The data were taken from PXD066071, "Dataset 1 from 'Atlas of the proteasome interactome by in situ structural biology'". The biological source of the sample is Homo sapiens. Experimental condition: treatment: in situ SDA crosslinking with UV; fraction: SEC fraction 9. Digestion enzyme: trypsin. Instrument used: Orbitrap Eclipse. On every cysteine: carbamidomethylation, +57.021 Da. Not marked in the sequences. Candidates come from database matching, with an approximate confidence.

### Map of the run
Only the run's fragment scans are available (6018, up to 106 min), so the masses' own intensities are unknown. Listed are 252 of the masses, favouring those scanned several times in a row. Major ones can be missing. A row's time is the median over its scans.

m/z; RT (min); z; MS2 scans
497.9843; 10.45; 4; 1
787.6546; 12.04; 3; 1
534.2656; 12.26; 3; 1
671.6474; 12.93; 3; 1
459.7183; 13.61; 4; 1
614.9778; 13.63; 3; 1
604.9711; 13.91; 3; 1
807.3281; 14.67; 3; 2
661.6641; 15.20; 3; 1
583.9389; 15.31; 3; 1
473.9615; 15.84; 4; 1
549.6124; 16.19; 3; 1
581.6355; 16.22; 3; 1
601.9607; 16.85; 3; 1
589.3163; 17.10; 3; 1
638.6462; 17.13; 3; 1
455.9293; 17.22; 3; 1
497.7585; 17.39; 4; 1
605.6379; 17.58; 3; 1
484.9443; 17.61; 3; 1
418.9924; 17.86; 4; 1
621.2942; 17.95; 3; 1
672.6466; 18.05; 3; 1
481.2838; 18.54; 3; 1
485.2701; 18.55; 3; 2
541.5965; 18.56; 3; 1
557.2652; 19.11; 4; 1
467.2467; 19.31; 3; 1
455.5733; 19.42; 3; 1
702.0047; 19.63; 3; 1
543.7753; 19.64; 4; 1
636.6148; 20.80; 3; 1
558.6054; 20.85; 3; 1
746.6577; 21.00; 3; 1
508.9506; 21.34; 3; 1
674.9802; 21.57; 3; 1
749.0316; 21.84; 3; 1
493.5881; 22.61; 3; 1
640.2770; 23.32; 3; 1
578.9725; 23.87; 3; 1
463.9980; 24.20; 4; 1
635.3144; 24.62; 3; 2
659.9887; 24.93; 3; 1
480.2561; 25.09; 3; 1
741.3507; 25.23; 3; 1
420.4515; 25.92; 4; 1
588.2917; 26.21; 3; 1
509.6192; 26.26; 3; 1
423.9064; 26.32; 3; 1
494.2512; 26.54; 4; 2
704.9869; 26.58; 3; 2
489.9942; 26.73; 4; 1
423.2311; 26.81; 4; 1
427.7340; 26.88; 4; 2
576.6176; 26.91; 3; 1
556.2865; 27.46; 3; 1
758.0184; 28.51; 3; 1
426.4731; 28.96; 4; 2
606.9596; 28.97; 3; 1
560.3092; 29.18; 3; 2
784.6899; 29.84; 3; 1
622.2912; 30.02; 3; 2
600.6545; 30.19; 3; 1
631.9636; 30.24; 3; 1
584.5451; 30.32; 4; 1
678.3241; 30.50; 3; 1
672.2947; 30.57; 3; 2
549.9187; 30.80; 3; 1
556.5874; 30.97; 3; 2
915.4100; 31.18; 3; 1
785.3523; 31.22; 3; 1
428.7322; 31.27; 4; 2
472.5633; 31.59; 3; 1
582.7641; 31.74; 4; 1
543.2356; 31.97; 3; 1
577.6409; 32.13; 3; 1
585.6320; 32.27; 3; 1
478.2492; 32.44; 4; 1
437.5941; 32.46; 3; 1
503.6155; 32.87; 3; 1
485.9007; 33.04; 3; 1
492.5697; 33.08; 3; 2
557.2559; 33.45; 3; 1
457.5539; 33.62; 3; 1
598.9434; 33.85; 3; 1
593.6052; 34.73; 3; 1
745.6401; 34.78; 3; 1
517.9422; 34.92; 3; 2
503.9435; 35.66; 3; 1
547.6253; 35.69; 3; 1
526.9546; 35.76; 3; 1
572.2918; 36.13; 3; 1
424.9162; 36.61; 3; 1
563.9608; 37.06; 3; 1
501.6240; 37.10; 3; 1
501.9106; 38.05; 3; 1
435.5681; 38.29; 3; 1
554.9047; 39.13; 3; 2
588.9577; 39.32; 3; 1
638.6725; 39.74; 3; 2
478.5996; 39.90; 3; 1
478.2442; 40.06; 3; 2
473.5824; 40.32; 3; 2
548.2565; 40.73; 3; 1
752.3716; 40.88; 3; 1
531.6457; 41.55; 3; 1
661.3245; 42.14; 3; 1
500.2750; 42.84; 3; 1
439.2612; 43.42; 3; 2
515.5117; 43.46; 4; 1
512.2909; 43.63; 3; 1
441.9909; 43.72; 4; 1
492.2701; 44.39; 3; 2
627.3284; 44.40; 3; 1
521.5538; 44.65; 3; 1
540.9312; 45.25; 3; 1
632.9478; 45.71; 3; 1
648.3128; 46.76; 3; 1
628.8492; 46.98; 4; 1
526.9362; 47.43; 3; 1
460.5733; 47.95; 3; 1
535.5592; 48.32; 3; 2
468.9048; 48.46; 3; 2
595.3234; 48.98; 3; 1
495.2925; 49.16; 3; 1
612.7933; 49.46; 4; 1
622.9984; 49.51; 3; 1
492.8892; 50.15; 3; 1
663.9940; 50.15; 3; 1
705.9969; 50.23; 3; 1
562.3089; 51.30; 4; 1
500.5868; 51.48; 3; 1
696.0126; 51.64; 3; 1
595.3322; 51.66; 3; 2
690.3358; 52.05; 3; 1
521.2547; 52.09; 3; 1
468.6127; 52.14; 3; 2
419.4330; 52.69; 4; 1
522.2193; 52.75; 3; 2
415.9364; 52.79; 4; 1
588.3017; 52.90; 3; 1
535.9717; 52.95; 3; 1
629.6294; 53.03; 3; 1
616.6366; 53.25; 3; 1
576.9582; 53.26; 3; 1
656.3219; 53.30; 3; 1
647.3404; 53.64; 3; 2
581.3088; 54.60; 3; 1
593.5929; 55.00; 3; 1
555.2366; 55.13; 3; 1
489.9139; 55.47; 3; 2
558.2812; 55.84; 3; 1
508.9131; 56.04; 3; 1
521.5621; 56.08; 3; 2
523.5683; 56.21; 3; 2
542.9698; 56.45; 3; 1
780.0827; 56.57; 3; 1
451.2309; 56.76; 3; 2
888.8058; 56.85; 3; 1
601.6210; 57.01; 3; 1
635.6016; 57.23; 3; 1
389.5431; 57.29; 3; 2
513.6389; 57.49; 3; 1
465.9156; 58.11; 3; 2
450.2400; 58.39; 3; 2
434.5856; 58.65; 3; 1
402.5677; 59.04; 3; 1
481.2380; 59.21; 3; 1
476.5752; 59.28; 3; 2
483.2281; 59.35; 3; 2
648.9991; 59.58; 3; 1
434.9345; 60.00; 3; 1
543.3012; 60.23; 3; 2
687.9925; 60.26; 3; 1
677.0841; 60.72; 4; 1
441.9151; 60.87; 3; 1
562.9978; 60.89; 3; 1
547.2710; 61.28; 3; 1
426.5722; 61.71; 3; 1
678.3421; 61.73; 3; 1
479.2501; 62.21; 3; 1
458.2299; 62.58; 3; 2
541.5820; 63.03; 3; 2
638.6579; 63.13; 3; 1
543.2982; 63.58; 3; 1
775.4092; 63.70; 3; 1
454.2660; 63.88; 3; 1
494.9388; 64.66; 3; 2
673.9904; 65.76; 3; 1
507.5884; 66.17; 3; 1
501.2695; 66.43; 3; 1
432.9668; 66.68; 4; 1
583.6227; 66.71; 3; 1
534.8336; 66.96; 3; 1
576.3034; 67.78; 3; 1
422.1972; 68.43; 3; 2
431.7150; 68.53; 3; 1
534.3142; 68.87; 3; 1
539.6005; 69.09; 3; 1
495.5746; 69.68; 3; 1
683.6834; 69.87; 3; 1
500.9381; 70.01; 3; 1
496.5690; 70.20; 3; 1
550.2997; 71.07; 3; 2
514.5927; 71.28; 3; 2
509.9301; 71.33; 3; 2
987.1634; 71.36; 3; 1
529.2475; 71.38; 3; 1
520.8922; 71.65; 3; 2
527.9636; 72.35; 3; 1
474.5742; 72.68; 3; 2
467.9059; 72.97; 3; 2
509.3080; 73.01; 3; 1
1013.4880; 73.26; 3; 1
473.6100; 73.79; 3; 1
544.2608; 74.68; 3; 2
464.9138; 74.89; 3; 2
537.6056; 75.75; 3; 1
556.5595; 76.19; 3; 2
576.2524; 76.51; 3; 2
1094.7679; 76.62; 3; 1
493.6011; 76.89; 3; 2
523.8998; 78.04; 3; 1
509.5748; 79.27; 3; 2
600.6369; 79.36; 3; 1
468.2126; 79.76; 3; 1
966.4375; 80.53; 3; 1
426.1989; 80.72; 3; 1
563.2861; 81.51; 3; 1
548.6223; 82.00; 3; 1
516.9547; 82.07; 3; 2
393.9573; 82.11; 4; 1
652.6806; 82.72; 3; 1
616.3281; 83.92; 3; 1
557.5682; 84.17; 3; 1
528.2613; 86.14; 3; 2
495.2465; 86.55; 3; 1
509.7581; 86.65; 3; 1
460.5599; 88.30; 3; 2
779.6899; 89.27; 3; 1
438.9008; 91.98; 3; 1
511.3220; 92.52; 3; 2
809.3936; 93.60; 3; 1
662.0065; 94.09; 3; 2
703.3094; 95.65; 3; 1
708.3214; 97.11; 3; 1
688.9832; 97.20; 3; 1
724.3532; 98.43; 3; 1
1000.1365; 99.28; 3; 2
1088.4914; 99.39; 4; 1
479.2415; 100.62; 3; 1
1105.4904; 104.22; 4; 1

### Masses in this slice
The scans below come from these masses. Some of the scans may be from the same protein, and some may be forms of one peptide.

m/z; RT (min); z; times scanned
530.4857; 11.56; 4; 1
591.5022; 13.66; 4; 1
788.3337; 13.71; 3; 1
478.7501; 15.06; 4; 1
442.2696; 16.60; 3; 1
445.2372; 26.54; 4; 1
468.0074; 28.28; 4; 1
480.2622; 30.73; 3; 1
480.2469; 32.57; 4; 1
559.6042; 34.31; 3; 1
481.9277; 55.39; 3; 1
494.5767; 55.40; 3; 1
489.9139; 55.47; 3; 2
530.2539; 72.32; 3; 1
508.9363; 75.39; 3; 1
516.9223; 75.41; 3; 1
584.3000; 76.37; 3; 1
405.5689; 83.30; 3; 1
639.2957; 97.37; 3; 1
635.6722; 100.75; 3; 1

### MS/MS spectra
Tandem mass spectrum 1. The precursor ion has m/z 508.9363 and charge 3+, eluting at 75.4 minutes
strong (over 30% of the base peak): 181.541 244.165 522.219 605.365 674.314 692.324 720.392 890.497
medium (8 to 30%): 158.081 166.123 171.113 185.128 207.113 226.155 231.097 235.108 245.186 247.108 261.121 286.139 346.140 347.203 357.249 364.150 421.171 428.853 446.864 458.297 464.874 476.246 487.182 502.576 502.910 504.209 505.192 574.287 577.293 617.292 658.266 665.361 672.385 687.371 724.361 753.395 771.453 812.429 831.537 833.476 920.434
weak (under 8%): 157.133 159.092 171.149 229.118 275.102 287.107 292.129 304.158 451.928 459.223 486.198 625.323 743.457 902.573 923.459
Best hit: QYETIGLDFTIPK (confidence 0.99)
From: Proteasome activator complex subunit 4 (PSME4, Q14997)
Assigned peaks: 171.113: IG internal, 226.155: y2-18, 229.118: LD internal, 231.097: ET internal, 244.165: y2, 275.102: b2-17, 286.139: GLD internal, 292.129: b2, 346.140: DFT-18 internal, 357.249: y3, 364.150: DFT internal, 421.171: b3, 458.297: y4, 504.209: b4-18, 505.192: b4-17, 522.219: b4, 605.365: y5, 617.292: b5-18, 674.314: b6-18, 692.324: b6, 720.392: y6, 833.476: y7, 890.497: y8, 920.434: b8

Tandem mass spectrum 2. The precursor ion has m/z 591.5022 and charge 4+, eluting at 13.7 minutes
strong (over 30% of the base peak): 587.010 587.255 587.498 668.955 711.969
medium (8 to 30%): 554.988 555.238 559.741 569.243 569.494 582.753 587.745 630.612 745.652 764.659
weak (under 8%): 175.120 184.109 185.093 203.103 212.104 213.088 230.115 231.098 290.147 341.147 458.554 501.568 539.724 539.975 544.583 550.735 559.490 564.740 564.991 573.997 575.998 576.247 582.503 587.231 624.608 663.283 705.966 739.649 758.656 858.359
Best hit: AGTEDEEEEEEGRRETPEDR (confidence 0.99)
From: Proteasome assembly chaperone 1 (PSMG1, O95456)
Assigned peaks: 175.120: y1, 203.103: TE-28 internal, 212.104: b3-18, 213.088: TE-18 internal, 230.115: b3, 231.098: TE internal, 290.147: y2, 341.147: b4-18, 458.554: y11(3+), 501.568: y12(3+), 544.583: y13(3+), 559.490: y18(4+), 559.741: y18(4+) iso1, 630.612: y15(3+), 668.955: y16(3+), 711.969: y17(3+), 745.652: y18(3+), 764.659: y19(3+)

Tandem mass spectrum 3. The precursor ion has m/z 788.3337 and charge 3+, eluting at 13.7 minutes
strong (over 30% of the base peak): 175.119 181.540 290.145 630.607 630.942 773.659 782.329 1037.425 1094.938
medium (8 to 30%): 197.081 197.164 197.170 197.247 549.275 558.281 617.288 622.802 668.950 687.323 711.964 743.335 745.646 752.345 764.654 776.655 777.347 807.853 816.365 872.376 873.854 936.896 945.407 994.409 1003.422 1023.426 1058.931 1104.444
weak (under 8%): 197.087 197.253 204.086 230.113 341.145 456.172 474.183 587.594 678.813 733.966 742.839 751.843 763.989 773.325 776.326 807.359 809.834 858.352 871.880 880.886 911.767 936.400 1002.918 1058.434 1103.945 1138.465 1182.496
Same neutral mass as scan 2, in a different charge state and at about the same time. The peaks in common include scan 2's b3, y1, y2, y17(3+), y18(3+) and y19(3+).
Best hit: AGTEDEEEEEEGRRETPEDR (confidence 0.99)
From: Proteasome assembly chaperone 1 (PSMG1, O95456)
Assigned peaks: 175.119: y1, 230.113: b3, 290.145: y2, 341.145: b4-18, 456.172: b5-18, 474.183: b5, 549.275: y9-18(2+), 558.281: y9(2+), 617.288: y5, 622.802: y10(2+), 678.813: y11-17(2+), 687.323: y11(2+), 711.964: y17(3+), 742.839: y12-18(2+), 743.335: y12-17(2+), 745.646: y18(3+), 751.843: y12(2+), 752.345: y12(2+) iso1, 764.654: y19(3+), 782.329: prec-18(3+), 807.359: y13-18(2+), 807.853: y13-17(2+), 816.365: y13(2+), 871.880: y14-18(2+), 872.376: y14-17(2+), 873.854: b15(2+), 880.886: y14(2+), 936.400: y15-18(2+), 936.896: y15-17(2+), 945.407: y15(2+), 994.409: y16-17(2+), 1002.918: y16(2+), 1003.422: y16(2+) iso1, 1037.425: b18(2+), 1058.434: y17-18(2+), 1058.931: y17-17(2+), 1094.938: b19(2+)

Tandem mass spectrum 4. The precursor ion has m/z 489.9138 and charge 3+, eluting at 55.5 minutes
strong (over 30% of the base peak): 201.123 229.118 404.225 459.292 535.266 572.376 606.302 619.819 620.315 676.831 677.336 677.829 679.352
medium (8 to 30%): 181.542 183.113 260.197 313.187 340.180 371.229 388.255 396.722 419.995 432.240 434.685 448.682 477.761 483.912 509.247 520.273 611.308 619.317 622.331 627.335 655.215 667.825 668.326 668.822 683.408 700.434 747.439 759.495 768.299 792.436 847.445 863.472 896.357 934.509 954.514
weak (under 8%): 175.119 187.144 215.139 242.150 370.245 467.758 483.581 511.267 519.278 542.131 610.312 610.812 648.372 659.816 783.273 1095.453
Best hit: LDAESDLQLAQIK with an aluminium ion in place of three protons (+23.958 Da); the site is not settled (confidence 0.90)
From: Proteasome activator complex subunit 4 (PSME4, Q14997)
Assigned peaks: 201.123: a2, 229.118: b2, 260.197: y2, 313.187: QLA internal, 370.245: y3-18, 371.229: y3-17, 388.255: y3, 459.292: y4, 483.912: prec-18(3+), 511.267: y9-18(2+), 520.273: y9(2+), 572.376: y5, 611.308: y11-18(2+), 620.315: y11(2+), 655.215: b6, 668.822: y12-18(2+), 677.829: y12(2+), 683.408: y6-17, 700.434: y6, 768.299: b7, 896.357: b8

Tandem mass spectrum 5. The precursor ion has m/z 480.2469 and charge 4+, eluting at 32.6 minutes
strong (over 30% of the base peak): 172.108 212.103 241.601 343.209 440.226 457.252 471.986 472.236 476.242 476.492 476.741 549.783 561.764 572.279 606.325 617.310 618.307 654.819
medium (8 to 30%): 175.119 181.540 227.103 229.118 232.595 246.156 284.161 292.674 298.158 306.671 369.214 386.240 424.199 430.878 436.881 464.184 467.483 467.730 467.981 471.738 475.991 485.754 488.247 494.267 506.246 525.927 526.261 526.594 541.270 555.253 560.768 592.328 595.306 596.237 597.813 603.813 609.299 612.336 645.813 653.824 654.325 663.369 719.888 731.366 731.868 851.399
Best hit: none found

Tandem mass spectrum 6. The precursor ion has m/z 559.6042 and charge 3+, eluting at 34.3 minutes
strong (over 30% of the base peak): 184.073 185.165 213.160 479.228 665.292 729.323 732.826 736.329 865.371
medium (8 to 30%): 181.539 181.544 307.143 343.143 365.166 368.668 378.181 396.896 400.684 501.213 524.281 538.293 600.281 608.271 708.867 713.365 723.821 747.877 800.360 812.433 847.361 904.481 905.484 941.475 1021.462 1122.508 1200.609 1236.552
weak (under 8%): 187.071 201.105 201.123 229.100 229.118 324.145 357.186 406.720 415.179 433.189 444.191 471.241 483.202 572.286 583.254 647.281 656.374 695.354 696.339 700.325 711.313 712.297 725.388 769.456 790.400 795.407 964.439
Best hit: VLPMNTGVEAGETACK (confidence 0.99)
From: Ornithine aminotransferase, mitochondrial (OAT, P04181)
Assigned peaks: 185.165: a2, 187.071: GE internal, 201.105: PM-28 internal, 201.123: VE-28 internal, 213.160: b2, 229.100: PM internal, 229.118: VE internal, 307.143: y2, 324.145: y6-18(2+), 343.143: PMN internal, 368.668: y7(2+), 378.181: y3, 433.189: y8(2+), 444.191: PMNT internal, 479.228: y4, 501.213: PMNTG internal, 600.281: PMNTGV internal, 608.271: y5, 647.281: y6-18, 665.292: y6, 695.354: b7-18, 696.339: b7-17, 713.365: b7, 723.821: y14-18(2+), 732.826: y14(2+), 736.329: y7, 795.407: b8-17, 812.433: b8, 847.361: y8-18, 865.371: y8, 941.475: b9, 964.439: y9, 1021.462: y10, 1122.508: y11, 1236.552: y12

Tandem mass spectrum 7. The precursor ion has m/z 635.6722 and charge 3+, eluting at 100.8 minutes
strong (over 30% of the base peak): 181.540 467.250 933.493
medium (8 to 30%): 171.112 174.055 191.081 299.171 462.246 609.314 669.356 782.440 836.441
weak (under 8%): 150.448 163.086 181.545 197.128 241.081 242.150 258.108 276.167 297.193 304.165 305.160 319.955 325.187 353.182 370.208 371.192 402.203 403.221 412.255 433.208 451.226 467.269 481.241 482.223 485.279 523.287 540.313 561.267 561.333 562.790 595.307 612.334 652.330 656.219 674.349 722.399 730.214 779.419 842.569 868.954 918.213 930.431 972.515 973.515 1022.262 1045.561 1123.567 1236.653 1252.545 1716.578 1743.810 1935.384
Best hit: AVQLQELW[+3.9949]PGGLFWTR (confidence 0.90)
From: Proteasome activator complex subunit 4 (PSME4, Q14997)
Assigned peaks: 171.112: b2, 242.150: QL internal, 258.108: QE internal, 276.167: y2, 299.171: b3, 304.165: LW[+3.9949] internal, 305.160: y4(2+), 325.187: PGGL internal, 353.182: LQE-18 internal, 370.208: QLQ internal, 371.192: LQE internal, 412.255: b4, 433.208: ELW[+3.9949] internal, 462.246: y3, 467.250: y8(2+), 523.287: b5-17, 540.313: b5, 561.267: QELW[+3.9949] internal, 609.314: y4, 652.330: b6-17, 669.356: b6, 674.349: y11-18(2+), 722.399: y5, 779.419: y6, 782.440: b7, 836.441: y7, 933.493: y8, 972.515: b8, 973.515: b8 iso1, 1123.567: y9, 1236.653: y10

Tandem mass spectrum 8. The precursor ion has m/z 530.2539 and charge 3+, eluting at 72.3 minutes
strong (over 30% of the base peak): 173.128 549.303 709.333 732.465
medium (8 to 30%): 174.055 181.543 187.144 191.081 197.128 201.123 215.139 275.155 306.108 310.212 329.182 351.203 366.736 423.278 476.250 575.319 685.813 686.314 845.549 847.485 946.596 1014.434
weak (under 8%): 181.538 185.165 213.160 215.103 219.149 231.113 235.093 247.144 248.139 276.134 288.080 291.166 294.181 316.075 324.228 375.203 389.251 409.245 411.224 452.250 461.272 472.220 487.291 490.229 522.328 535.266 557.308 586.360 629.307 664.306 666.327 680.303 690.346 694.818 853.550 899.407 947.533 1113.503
Best hit: SIQFVDW[+3.9949]CPTGFK (confidence 0.90)
From: Tubulin alpha-1B chain (TUBA1B, P68363) (or a close relative)
Assigned peaks: 173.128: a2, 201.123: b2, 215.103: VD internal, 219.149: FV-28 internal, 247.144: FV internal, 248.139: QF-28 internal, 275.155: y5(2+), 276.134: QF internal, 294.181: y2, 306.108: DW[+3.9949] internal, 329.182: b3, 351.203: y3, 375.203: QFV internal, 452.250: y4, 476.250: b4, 490.229: QFVD internal, 549.303: y5, 557.308: b5-18, 575.319: b5, 685.813: y11-18(2+), 686.314: y11-18(2+) iso1, 690.346: b6, 694.818: y11(2+), 709.333: y6, 899.407: y7, 1014.434: y8, 1113.503: y9

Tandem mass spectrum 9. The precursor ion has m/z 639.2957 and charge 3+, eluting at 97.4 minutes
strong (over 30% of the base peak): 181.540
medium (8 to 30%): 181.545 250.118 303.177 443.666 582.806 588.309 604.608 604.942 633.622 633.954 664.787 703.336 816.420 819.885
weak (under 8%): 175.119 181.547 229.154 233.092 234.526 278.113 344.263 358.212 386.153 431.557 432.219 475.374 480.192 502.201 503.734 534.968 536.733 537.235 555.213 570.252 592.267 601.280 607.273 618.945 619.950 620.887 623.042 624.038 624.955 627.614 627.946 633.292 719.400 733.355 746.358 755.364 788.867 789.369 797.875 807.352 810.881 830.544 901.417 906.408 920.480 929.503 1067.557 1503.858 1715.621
Best hit: NYENLVDTLLDGVEQR with a calcium ion in place of two protons (+37.947 Da); the site is not settled (confidence 0.90)
From: Proteasome activator complex subunit 4 (PSME4, Q14997)
Assigned peaks: 175.119: y1, 250.118: a2, 278.113: b2, 303.177: y2, 432.219: y3, 588.309: y5, 592.267: y10(2+), 601.280: y15(3+), 633.292: prec-18(3+), 633.622: prec-17(3+), 633.954: prec-17(3+) iso1, 703.336: y6, 733.355: b6, 746.358: y13-18(2+), 755.364: y13(2+), 810.881: y14-18(2+), 816.420: y7, 819.885: y14(2+), 901.417: y15(2+), 929.503: y8

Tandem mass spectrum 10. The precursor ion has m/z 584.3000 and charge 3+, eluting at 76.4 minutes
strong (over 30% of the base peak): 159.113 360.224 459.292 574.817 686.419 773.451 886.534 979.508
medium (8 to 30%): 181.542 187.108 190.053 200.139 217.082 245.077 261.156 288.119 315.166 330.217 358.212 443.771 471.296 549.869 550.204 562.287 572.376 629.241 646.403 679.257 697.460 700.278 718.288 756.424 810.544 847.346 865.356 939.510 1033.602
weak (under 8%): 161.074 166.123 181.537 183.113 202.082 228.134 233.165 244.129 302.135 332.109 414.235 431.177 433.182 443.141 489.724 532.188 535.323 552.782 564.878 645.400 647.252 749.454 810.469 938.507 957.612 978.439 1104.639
Best hit: SVDESEAFLSNLVVNK (confidence 0.99)
From: 26S proteasome non-ATPase regulatory subunit 12 (PSMD12, O00232)
Assigned peaks: 159.113: a2, 187.108: b2, 200.139: NL-28 internal, 202.082: SN internal, 217.082: ES internal, 228.134: NL internal, 244.129: y2-17, 245.077: DE internal, 261.156: y2, 288.119: SEA internal, 302.135: b3, 315.166: LSN internal, 332.109: DES internal, 360.224: y3, 414.235: SNLV internal, 431.177: b4, 443.771: y8(2+), 459.292: y4, 572.376: y5, 629.241: b6-18, 647.252: b6, 686.419: y6, 700.278: b7-18, 718.288: b7, 756.424: y7-17, 773.451: y7, 847.346: b8-18, 865.356: b8, 886.534: y8, 978.439: b9, 1033.602: y9, 1104.639: y10

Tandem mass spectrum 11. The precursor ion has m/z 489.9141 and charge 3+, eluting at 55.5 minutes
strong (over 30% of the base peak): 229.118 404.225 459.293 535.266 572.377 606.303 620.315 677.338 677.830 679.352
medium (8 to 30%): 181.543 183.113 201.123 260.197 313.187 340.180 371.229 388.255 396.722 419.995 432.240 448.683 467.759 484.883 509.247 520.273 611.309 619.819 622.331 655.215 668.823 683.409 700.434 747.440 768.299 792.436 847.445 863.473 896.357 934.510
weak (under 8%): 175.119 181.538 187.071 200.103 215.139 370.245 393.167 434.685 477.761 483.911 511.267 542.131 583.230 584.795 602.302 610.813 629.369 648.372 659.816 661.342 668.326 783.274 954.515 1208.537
Same precursor as scan 4 and at about the same time. The peaks in common include that scan's y2, y3, y4, y5, y6, y9(2+), y11(2+) and y12(2+).
Best hit: LDAESDLQLAQIK + an aluminium ion in place of three protons (+23.958 Da) (site open) (confidence 0.90)
From: Proteasome activator complex subunit 4 (PSME4, Q14997)
Assigned peaks: 201.123: a2, 229.118: b2, 260.197: y2, 313.187: QLA internal, 370.245: y3-18, 371.229: y3-17, 388.255: y3, 459.293: y4, 483.911: prec-18(3+), 511.267: y9-18(2+), 520.273: y9(2+), 572.377: y5, 584.795: y10(2+), 611.309: y11-18(2+), 620.315: y11(2+), 655.215: b6, 668.823: y12-18(2+), 677.830: y12(2+), 683.409: y6-17, 700.434: y6, 768.299: b7, 896.357: b8, 1208.537: b11

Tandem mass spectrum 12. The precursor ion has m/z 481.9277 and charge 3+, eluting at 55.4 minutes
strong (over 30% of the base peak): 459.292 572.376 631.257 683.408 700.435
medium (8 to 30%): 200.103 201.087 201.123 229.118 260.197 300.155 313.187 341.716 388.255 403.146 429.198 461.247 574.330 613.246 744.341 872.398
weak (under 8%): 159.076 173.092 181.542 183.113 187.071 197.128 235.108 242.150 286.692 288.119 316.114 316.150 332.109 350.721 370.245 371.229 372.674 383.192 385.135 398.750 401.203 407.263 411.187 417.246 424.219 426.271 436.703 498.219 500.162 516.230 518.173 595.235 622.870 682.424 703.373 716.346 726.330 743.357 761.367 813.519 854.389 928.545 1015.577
Compared with scan 4, this peptide measures about 23.96 Da lighter. The peaks in common include scan 4's b2, y2, y3, y4, y5 and y6. Moved by the same mass: that scan's b6 to 631.257, b7 to 744.341, b8 to 872.398.
Best hit: LDAESDLQLAQIK (confidence 0.99)
From: Proteasome activator complex subunit 4 (PSME4, Q14997)
Assigned peaks: 159.076: DA-28 internal, 173.092: AE-28 internal, 187.071: DA internal, 200.103: AQ internal, 201.087: AE internal, 201.123: a2, 229.118: b2, 242.150: LQ internal, 260.197: y2, 286.692: y5(2+), 288.119: AES internal, 300.155: b3, 313.187: QLA internal, 316.114: DAE internal, 316.150: SDL internal, 332.109: ESD internal, 350.721: y6(2+), 370.245: y3-18, 371.229: y3-17, 388.255: y3, 398.750: y7-17(2+), 401.203: a4, 403.146: DAES internal, 407.263: y7(2+), 411.187: b4-18, 426.271: LQLA internal, 429.198: b4, 459.292: y4, 498.219: b5-18, 516.230: b5, 572.376: y5, 613.246: b6-18, 631.257: b6, 683.408: y6-17, 700.435: y6, 716.346: a7, 726.330: b7-18, 744.341: b7, 813.519: y7, 854.389: b8-18, 872.398: b8, 928.545: y8, 1015.577: y9

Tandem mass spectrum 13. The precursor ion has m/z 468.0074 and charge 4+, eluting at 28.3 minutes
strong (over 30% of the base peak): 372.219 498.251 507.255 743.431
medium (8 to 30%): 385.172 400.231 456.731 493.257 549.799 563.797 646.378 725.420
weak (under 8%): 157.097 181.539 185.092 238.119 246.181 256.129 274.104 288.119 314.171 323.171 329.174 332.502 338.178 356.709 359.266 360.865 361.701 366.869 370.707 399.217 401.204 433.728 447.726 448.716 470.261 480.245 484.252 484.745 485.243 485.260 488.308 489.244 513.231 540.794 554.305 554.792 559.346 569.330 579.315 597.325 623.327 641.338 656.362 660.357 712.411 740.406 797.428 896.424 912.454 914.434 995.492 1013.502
Best hit: KRDPGSVGDTIPSAELVK (confidence 0.99)
From: Proteasome activator complex subunit 4 (PSME4, Q14997)
Assigned peaks: 157.097: VG internal, 185.092: PS internal, 238.119: PSA-18 internal, 246.181: y2, 256.129: PSA internal, 274.104: GDT internal, 288.119: SAE internal, 314.171: AEL internal, 359.266: y3, 361.701: b7-18(2+), 370.707: b7(2+), 372.219: y7(2+), 385.172: PSAE internal, 399.217: b8(2+), 400.231: b3, 401.204: SAEL internal, 447.726: b9-18(2+), 456.731: b9(2+), 488.308: y4, 498.251: b10-18(2+), 507.255: b10(2+), 513.231: PGSVGD internal, 554.305: b5, 554.792: b11-18(2+), 559.346: y5, 563.797: b11(2+), 597.325: PSAELV internal, 623.327: b6-18, 641.338: b6, 646.378: y6, 712.411: a7, 725.420: y7-18, 740.406: b7, 743.431: y7, 797.428: b8, 912.454: b9, 995.492: b10-18, 1013.502: b10

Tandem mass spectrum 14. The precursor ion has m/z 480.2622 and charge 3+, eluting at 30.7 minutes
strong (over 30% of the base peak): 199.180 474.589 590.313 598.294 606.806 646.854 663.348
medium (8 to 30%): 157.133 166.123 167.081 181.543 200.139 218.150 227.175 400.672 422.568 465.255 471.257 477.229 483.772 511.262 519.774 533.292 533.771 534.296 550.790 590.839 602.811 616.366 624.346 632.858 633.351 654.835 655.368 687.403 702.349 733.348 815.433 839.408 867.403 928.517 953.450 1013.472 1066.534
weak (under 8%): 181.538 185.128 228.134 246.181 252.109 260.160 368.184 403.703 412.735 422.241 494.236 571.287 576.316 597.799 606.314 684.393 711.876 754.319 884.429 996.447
Best hit: LIAKEEMIHNLQ (confidence 0.99)
From: 26S proteasome non-ATPase regulatory subunit 12 (PSMD12, O00232)
Assigned peaks: 157.133: IA-28 internal, 185.128: IA internal, 199.180: a2, 200.139: AK internal, 227.175: b2, 228.134: NL internal, 252.109: HN internal, 260.160: y2, 474.589: prec-17(3+), 494.236: y4-17, 511.262: y4, 533.292: b9(2+), 571.287: y9(2+), 590.313: b10(2+), 597.799: y10-18(2+), 598.294: y10-17(2+), 606.806: y10(2+), 624.346: y5, 646.854: b11(2+), 654.835: y11-17(2+), 663.348: y11(2+), 684.393: b6, 815.433: b7, 867.403: y7-17, 884.429: y7, 928.517: b8, 996.447: y8-17, 1013.472: y8

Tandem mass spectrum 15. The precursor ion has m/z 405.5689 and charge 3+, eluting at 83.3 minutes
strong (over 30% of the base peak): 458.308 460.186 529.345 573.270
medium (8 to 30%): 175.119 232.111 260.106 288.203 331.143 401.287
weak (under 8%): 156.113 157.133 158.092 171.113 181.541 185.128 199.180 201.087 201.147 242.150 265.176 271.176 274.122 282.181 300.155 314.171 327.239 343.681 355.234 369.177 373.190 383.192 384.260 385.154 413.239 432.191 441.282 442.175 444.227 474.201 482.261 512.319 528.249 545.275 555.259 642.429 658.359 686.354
Best hit: CVAEIIAGLIR (confidence 0.99)
From: Proteasome activator complex subunit 4 (PSME4, Q14997)
Assigned peaks: 157.133: IA-28 internal, 158.092: y1-17, 171.113: VA internal, 175.119: y1, 185.128: IA internal, 201.087: AE internal, 201.147: y3(2+), 232.111: a2, 242.150: IAG internal, 260.106: b2, 265.176: y5(2+), 271.176: y2-17, 288.203: y2, 300.155: VAE internal, 314.171: AEI internal, 331.143: b3, 355.234: IIAG internal, 384.260: y3-17, 401.287: y3, 413.239: VAEI internal, 432.191: a4, 441.282: y4-17, 442.175: b4-18, 458.308: y4, 460.186: b4, 512.319: y5-17, 529.345: y5, 545.275: a5, 555.259: b5-18, 573.270: b5, 642.429: y6, 658.359: a6, 686.354: b6

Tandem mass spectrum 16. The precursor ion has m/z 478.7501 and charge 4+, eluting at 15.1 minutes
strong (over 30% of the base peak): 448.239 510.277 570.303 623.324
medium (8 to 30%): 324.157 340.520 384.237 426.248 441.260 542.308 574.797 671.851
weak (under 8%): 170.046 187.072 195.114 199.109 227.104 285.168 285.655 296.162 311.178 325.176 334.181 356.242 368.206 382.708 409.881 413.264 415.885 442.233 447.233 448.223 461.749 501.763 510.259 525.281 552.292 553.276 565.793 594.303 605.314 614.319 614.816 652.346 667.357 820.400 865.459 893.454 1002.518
Best hit: RAGVGEPPEPGGRPEPGPR (confidence 0.99)
From: Proteasome activator complex subunit 4 (PSME4, Q14997)
Assigned peaks: 187.072: GE internal, 195.114: PP internal, 199.109: EP-28 internal, 227.104: EP internal, 285.168: b3, 285.655: b6(2+), 324.157: EPP internal, 325.176: b7-18(2+), 334.181: b7(2+), 340.520: y10(3+), 356.242: a4, 368.206: PGGR internal, 382.708: b8(2+), 384.237: b4, 413.264: a5, 415.885: y12(3+), 426.248: y4, 441.260: b5, 447.233: b9(2+), 448.239: y13(3+), 461.749: y9(2+), 501.763: y10-17(2+), 510.259: y15(3+), 510.277: y10(2+), 542.308: a6, 552.292: b6-18, 553.276: b6-17, 565.793: y11-18(2+), 570.303: b6, 574.797: y11(2+), 594.303: PEPGGR internal, 614.319: y12-18(2+), 614.816: y12-17(2+), 623.324: y12(2+), 652.346: y6, 667.357: b7, 671.851: y13(2+), 865.459: a9, 893.454: b9, 1002.518: y10-17

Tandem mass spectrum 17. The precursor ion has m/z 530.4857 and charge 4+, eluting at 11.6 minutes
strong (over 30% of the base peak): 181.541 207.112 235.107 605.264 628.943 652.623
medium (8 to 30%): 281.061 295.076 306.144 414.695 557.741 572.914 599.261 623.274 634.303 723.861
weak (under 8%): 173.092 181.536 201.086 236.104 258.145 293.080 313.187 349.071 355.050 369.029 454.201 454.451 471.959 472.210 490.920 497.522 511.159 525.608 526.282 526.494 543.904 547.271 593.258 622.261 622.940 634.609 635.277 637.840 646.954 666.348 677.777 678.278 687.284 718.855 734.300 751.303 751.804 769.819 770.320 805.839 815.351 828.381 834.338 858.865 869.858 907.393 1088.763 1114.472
Best hit: YAAPSKEEEGGGDGHSEAAEK (confidence 0.99)
From: TELO2-interacting protein 2 (TTI2, Q6NXR4)
Assigned peaks: 173.092: EA-28 internal, 201.086: EA internal, 207.112: a2, 235.107: b2, 258.145: y2-18, 306.144: b3, 313.187: PSK internal, 414.695: y8(2+), 454.201: y18(4+), 454.451: y18(4+) iso1, 471.959: y19(4+), 472.210: y9(2+), 543.904: y16(3+), 547.271: y5, 557.741: y12(2+), 572.914: y17(3+), 605.264: y18(3+), 622.261: y13(2+), 628.943: y19(3+), 634.303: y6, 652.623: y20(3+), 677.777: y14-18(2+), 678.278: y14-18(2+) iso1, 751.303: y15(2+), 751.804: y15(2+) iso1, 815.351: y16(2+), 828.381: y8, 858.865: y17(2+), 907.393: y18(2+), 1114.472: y12

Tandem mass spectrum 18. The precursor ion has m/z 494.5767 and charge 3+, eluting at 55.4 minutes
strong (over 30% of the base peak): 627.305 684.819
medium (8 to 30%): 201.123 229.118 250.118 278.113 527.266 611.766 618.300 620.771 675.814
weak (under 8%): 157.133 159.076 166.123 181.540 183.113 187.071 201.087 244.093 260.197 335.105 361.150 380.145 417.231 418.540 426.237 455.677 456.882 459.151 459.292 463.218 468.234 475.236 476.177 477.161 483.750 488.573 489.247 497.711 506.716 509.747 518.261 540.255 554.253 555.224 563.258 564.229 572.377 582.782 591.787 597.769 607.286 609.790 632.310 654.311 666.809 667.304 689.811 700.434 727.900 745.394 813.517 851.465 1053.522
Against scan 12, the neutral mass is about 37.95 Da heavier. The peaks in common include scan 12's b2, y2, y4, y5, y6 and y7. Shifted by that mass: that scan's y9 to 1053.522.
Best hit: LDAESDLQLAQIK, carrying a calcium ion in place of two protons (+37.947 Da) at an undetermined site (confidence 0.90)
From: Proteasome activator complex subunit 4 (PSME4, Q14997)
Assigned peaks: 159.076: DA-28 internal, 187.071: DA internal, 201.087: AE internal, 201.123: a2, 229.118: b2, 260.197: y2, 418.540: y11(3+), 456.882: y12(3+), 459.292: y4, 475.236: y8-17(2+), 483.750: y8(2+), 488.573: prec-18(3+), 518.261: y9-18(2+), 527.266: y9(2+), 572.377: y5, 582.782: y10-18(2+), 591.787: y10(2+), 618.300: y11-18(2+), 627.305: y11(2+), 675.814: y12-18(2+), 684.819: y12(2+), 700.434: y6, 813.517: y7, 1053.522: y9

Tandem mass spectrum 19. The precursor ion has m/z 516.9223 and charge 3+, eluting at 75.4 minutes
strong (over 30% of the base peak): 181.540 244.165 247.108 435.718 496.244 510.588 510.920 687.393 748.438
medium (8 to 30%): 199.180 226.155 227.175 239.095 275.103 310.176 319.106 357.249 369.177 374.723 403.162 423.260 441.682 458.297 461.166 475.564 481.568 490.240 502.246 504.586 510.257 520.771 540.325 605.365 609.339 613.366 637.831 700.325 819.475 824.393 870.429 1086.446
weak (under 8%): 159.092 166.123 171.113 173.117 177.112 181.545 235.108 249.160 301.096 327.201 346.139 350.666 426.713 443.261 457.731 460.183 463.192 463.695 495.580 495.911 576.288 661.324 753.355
Best hit: QYETIGLDFTIPK plus an aluminium ion in place of three protons (+23.958 Da), site not determined (confidence 0.40)
From: Proteasome activator complex subunit 4 (PSME4, Q14997), if the peptide is right
Assigned peaks: 226.155: y2-18, 244.165: y2, 275.103: b2-17, 357.249: y3, 403.162: b3-18, 457.731: y8(2+), 458.297: y4, 510.920: prec-18(3+), 605.365: y5

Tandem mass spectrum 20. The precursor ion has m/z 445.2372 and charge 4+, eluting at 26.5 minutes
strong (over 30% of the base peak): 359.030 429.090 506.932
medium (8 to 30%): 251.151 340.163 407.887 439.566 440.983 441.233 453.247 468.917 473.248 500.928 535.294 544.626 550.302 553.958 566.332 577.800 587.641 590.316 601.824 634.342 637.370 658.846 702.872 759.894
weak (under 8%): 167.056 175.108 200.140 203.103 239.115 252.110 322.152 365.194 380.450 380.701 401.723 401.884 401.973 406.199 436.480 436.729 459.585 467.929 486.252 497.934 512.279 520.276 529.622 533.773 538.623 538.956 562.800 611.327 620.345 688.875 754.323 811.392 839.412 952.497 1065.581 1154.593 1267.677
Relative to scan 14, this peptide measures about 339.15 Da heavier. Moved by the same mass, divided by the ion's charge: that scan's b2 to 566.332 (b5 here), b7 to 1154.593 (b10 here), b8 to 1267.677 (b11 here), b9(2+) to 702.872 (b12(2+) here), b10(2+) to 759.894 (b13(2+) here).
Best hit: TTHLIAKEEMIHNLQ (confidence 0.99)
From: 26S proteasome non-ATPase regulatory subunit 12 (PSMD12, O00232)
Assigned peaks: 175.108: a2, 203.103: b2, 322.152: b3-18, 340.163: b3, 365.194: IHN internal, 440.983: prec-17(4+), 441.233: prec-17(4+) iso1, 453.247: b4, 468.917: b12(3+), 506.932: b13(3+), 512.279: b9(2+), 544.626: b14(3+), 566.332: b5, 577.800: b10(2+), 634.342: b11(2+), 637.370: b6, 702.872: b12(2+), 759.894: b13(2+), 1154.593: b10, 1267.677: b11

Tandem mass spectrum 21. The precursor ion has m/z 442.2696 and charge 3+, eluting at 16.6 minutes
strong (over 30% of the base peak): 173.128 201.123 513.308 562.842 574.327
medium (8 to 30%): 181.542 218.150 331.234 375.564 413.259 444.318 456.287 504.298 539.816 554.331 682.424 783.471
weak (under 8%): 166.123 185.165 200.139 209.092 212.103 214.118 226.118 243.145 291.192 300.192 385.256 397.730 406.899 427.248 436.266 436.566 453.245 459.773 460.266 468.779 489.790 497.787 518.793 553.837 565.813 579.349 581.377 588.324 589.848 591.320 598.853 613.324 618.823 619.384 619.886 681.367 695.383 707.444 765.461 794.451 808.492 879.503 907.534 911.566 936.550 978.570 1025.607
Best hit: SLVNKTTHLIAK (confidence 0.99)
From: 26S proteasome non-ATPase regulatory subunit 12 (PSMD12, O00232)
Assigned peaks: 166.123: y3(2+), 173.128: a2, 200.139: y2-18, 201.123: b2, 214.118: VN internal, 218.150: y2, 243.145: NK internal, 291.192: y5(2+), 300.192: b3, 331.234: y3, 375.564: y10(3+), 413.259: y11(3+), 436.266: prec-18(3+), 444.318: y4, 453.245: TTHL internal, 456.287: y8(2+), 497.787: b9(2+), 504.298: y9-18(2+), 513.308: y9(2+), 553.837: y10-18(2+), 554.331: b10(2+), 562.842: y10(2+), 581.377: y5, 589.848: b11(2+), 619.384: y11(2+), 619.886: y11(2+) iso1, 682.424: y6, 765.461: y7-18, 783.471: y7, 911.566: y8, 1025.607: y9

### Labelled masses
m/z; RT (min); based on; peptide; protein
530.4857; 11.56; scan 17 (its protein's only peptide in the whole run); YAAPSKEEEGGGDGHSEAAEK; TTI2 (rests on one peptide)
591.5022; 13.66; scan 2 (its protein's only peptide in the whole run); AGTEDEEEEEEGRRETPEDR; PSMG1 (rests on one peptide)
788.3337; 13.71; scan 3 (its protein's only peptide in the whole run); AGTEDEEEEEEGRRETPEDR; PSMG1 (rests on one peptide)
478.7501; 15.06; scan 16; RAGVGEPPEPGGRPEPGPR; PSME4
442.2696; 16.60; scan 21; SLVNKTTHLIAK; PSMD12
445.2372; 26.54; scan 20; TTHLIAKEEMIHNLQ; PSMD12
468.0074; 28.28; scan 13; KRDPGSVGDTIPSAELVK; PSME4
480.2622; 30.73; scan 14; LIAKEEMIHNLQ; PSMD12
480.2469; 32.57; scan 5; unassigned; -
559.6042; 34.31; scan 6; VLPMNTGVEAGETACK; OAT
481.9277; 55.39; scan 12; LDAESDLQLAQIK; PSME4
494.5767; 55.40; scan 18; LDAESDLQLAQIK, carrying a calcium ion in place of two protons (+37.947 Da) at an undetermined site; PSME4
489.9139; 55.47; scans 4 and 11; LDAESDLQLAQIK and an aluminium ion in place of three protons (+23.958 Da), position not fixed by the fragments; PSME4
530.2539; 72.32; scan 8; SIQFVDW[+3.9949]CPTGFK; TUBA1B (or a close relative)
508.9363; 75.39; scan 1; QYETIGLDFTIPK; PSME4
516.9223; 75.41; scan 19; QYETIGLDFTIPK + an aluminium ion in place of three protons (+23.958 Da) (site open) (only a guess); PSME4, if the peptide is right
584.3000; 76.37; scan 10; SVDESEAFLSNLVVNK; PSMD12
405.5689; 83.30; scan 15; CVAEIIAGLIR; PSME4
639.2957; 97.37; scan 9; NYENLVDTLLDGVEQR with a calcium ion in place of two protons (+37.947 Da); the site is not settled; PSME4
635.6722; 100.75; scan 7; AVQLQELW[+3.9949]PGGLFWTR; PSME4

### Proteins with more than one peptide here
- Scans 1, 4, 7, 9, 11, 12, 13, 15, 16 and 18: 7 peptides of Proteasome activator complex subunit 4 (PSME4, Q14997). These scans cover residues 6-24, 44-56, 62-77, 1086-1098, 1142-1157, 1378-1388 and 1741-1758 of its 1843 residues. Scan 19 may belong here too.
- Scans 10, 14, 20 and 21: 4 peptides of 26S proteasome non-ATPase regulatory subunit 12 (PSMD12, O00232). These scans cover residues 385-400 and 437-456 of its 456 residues.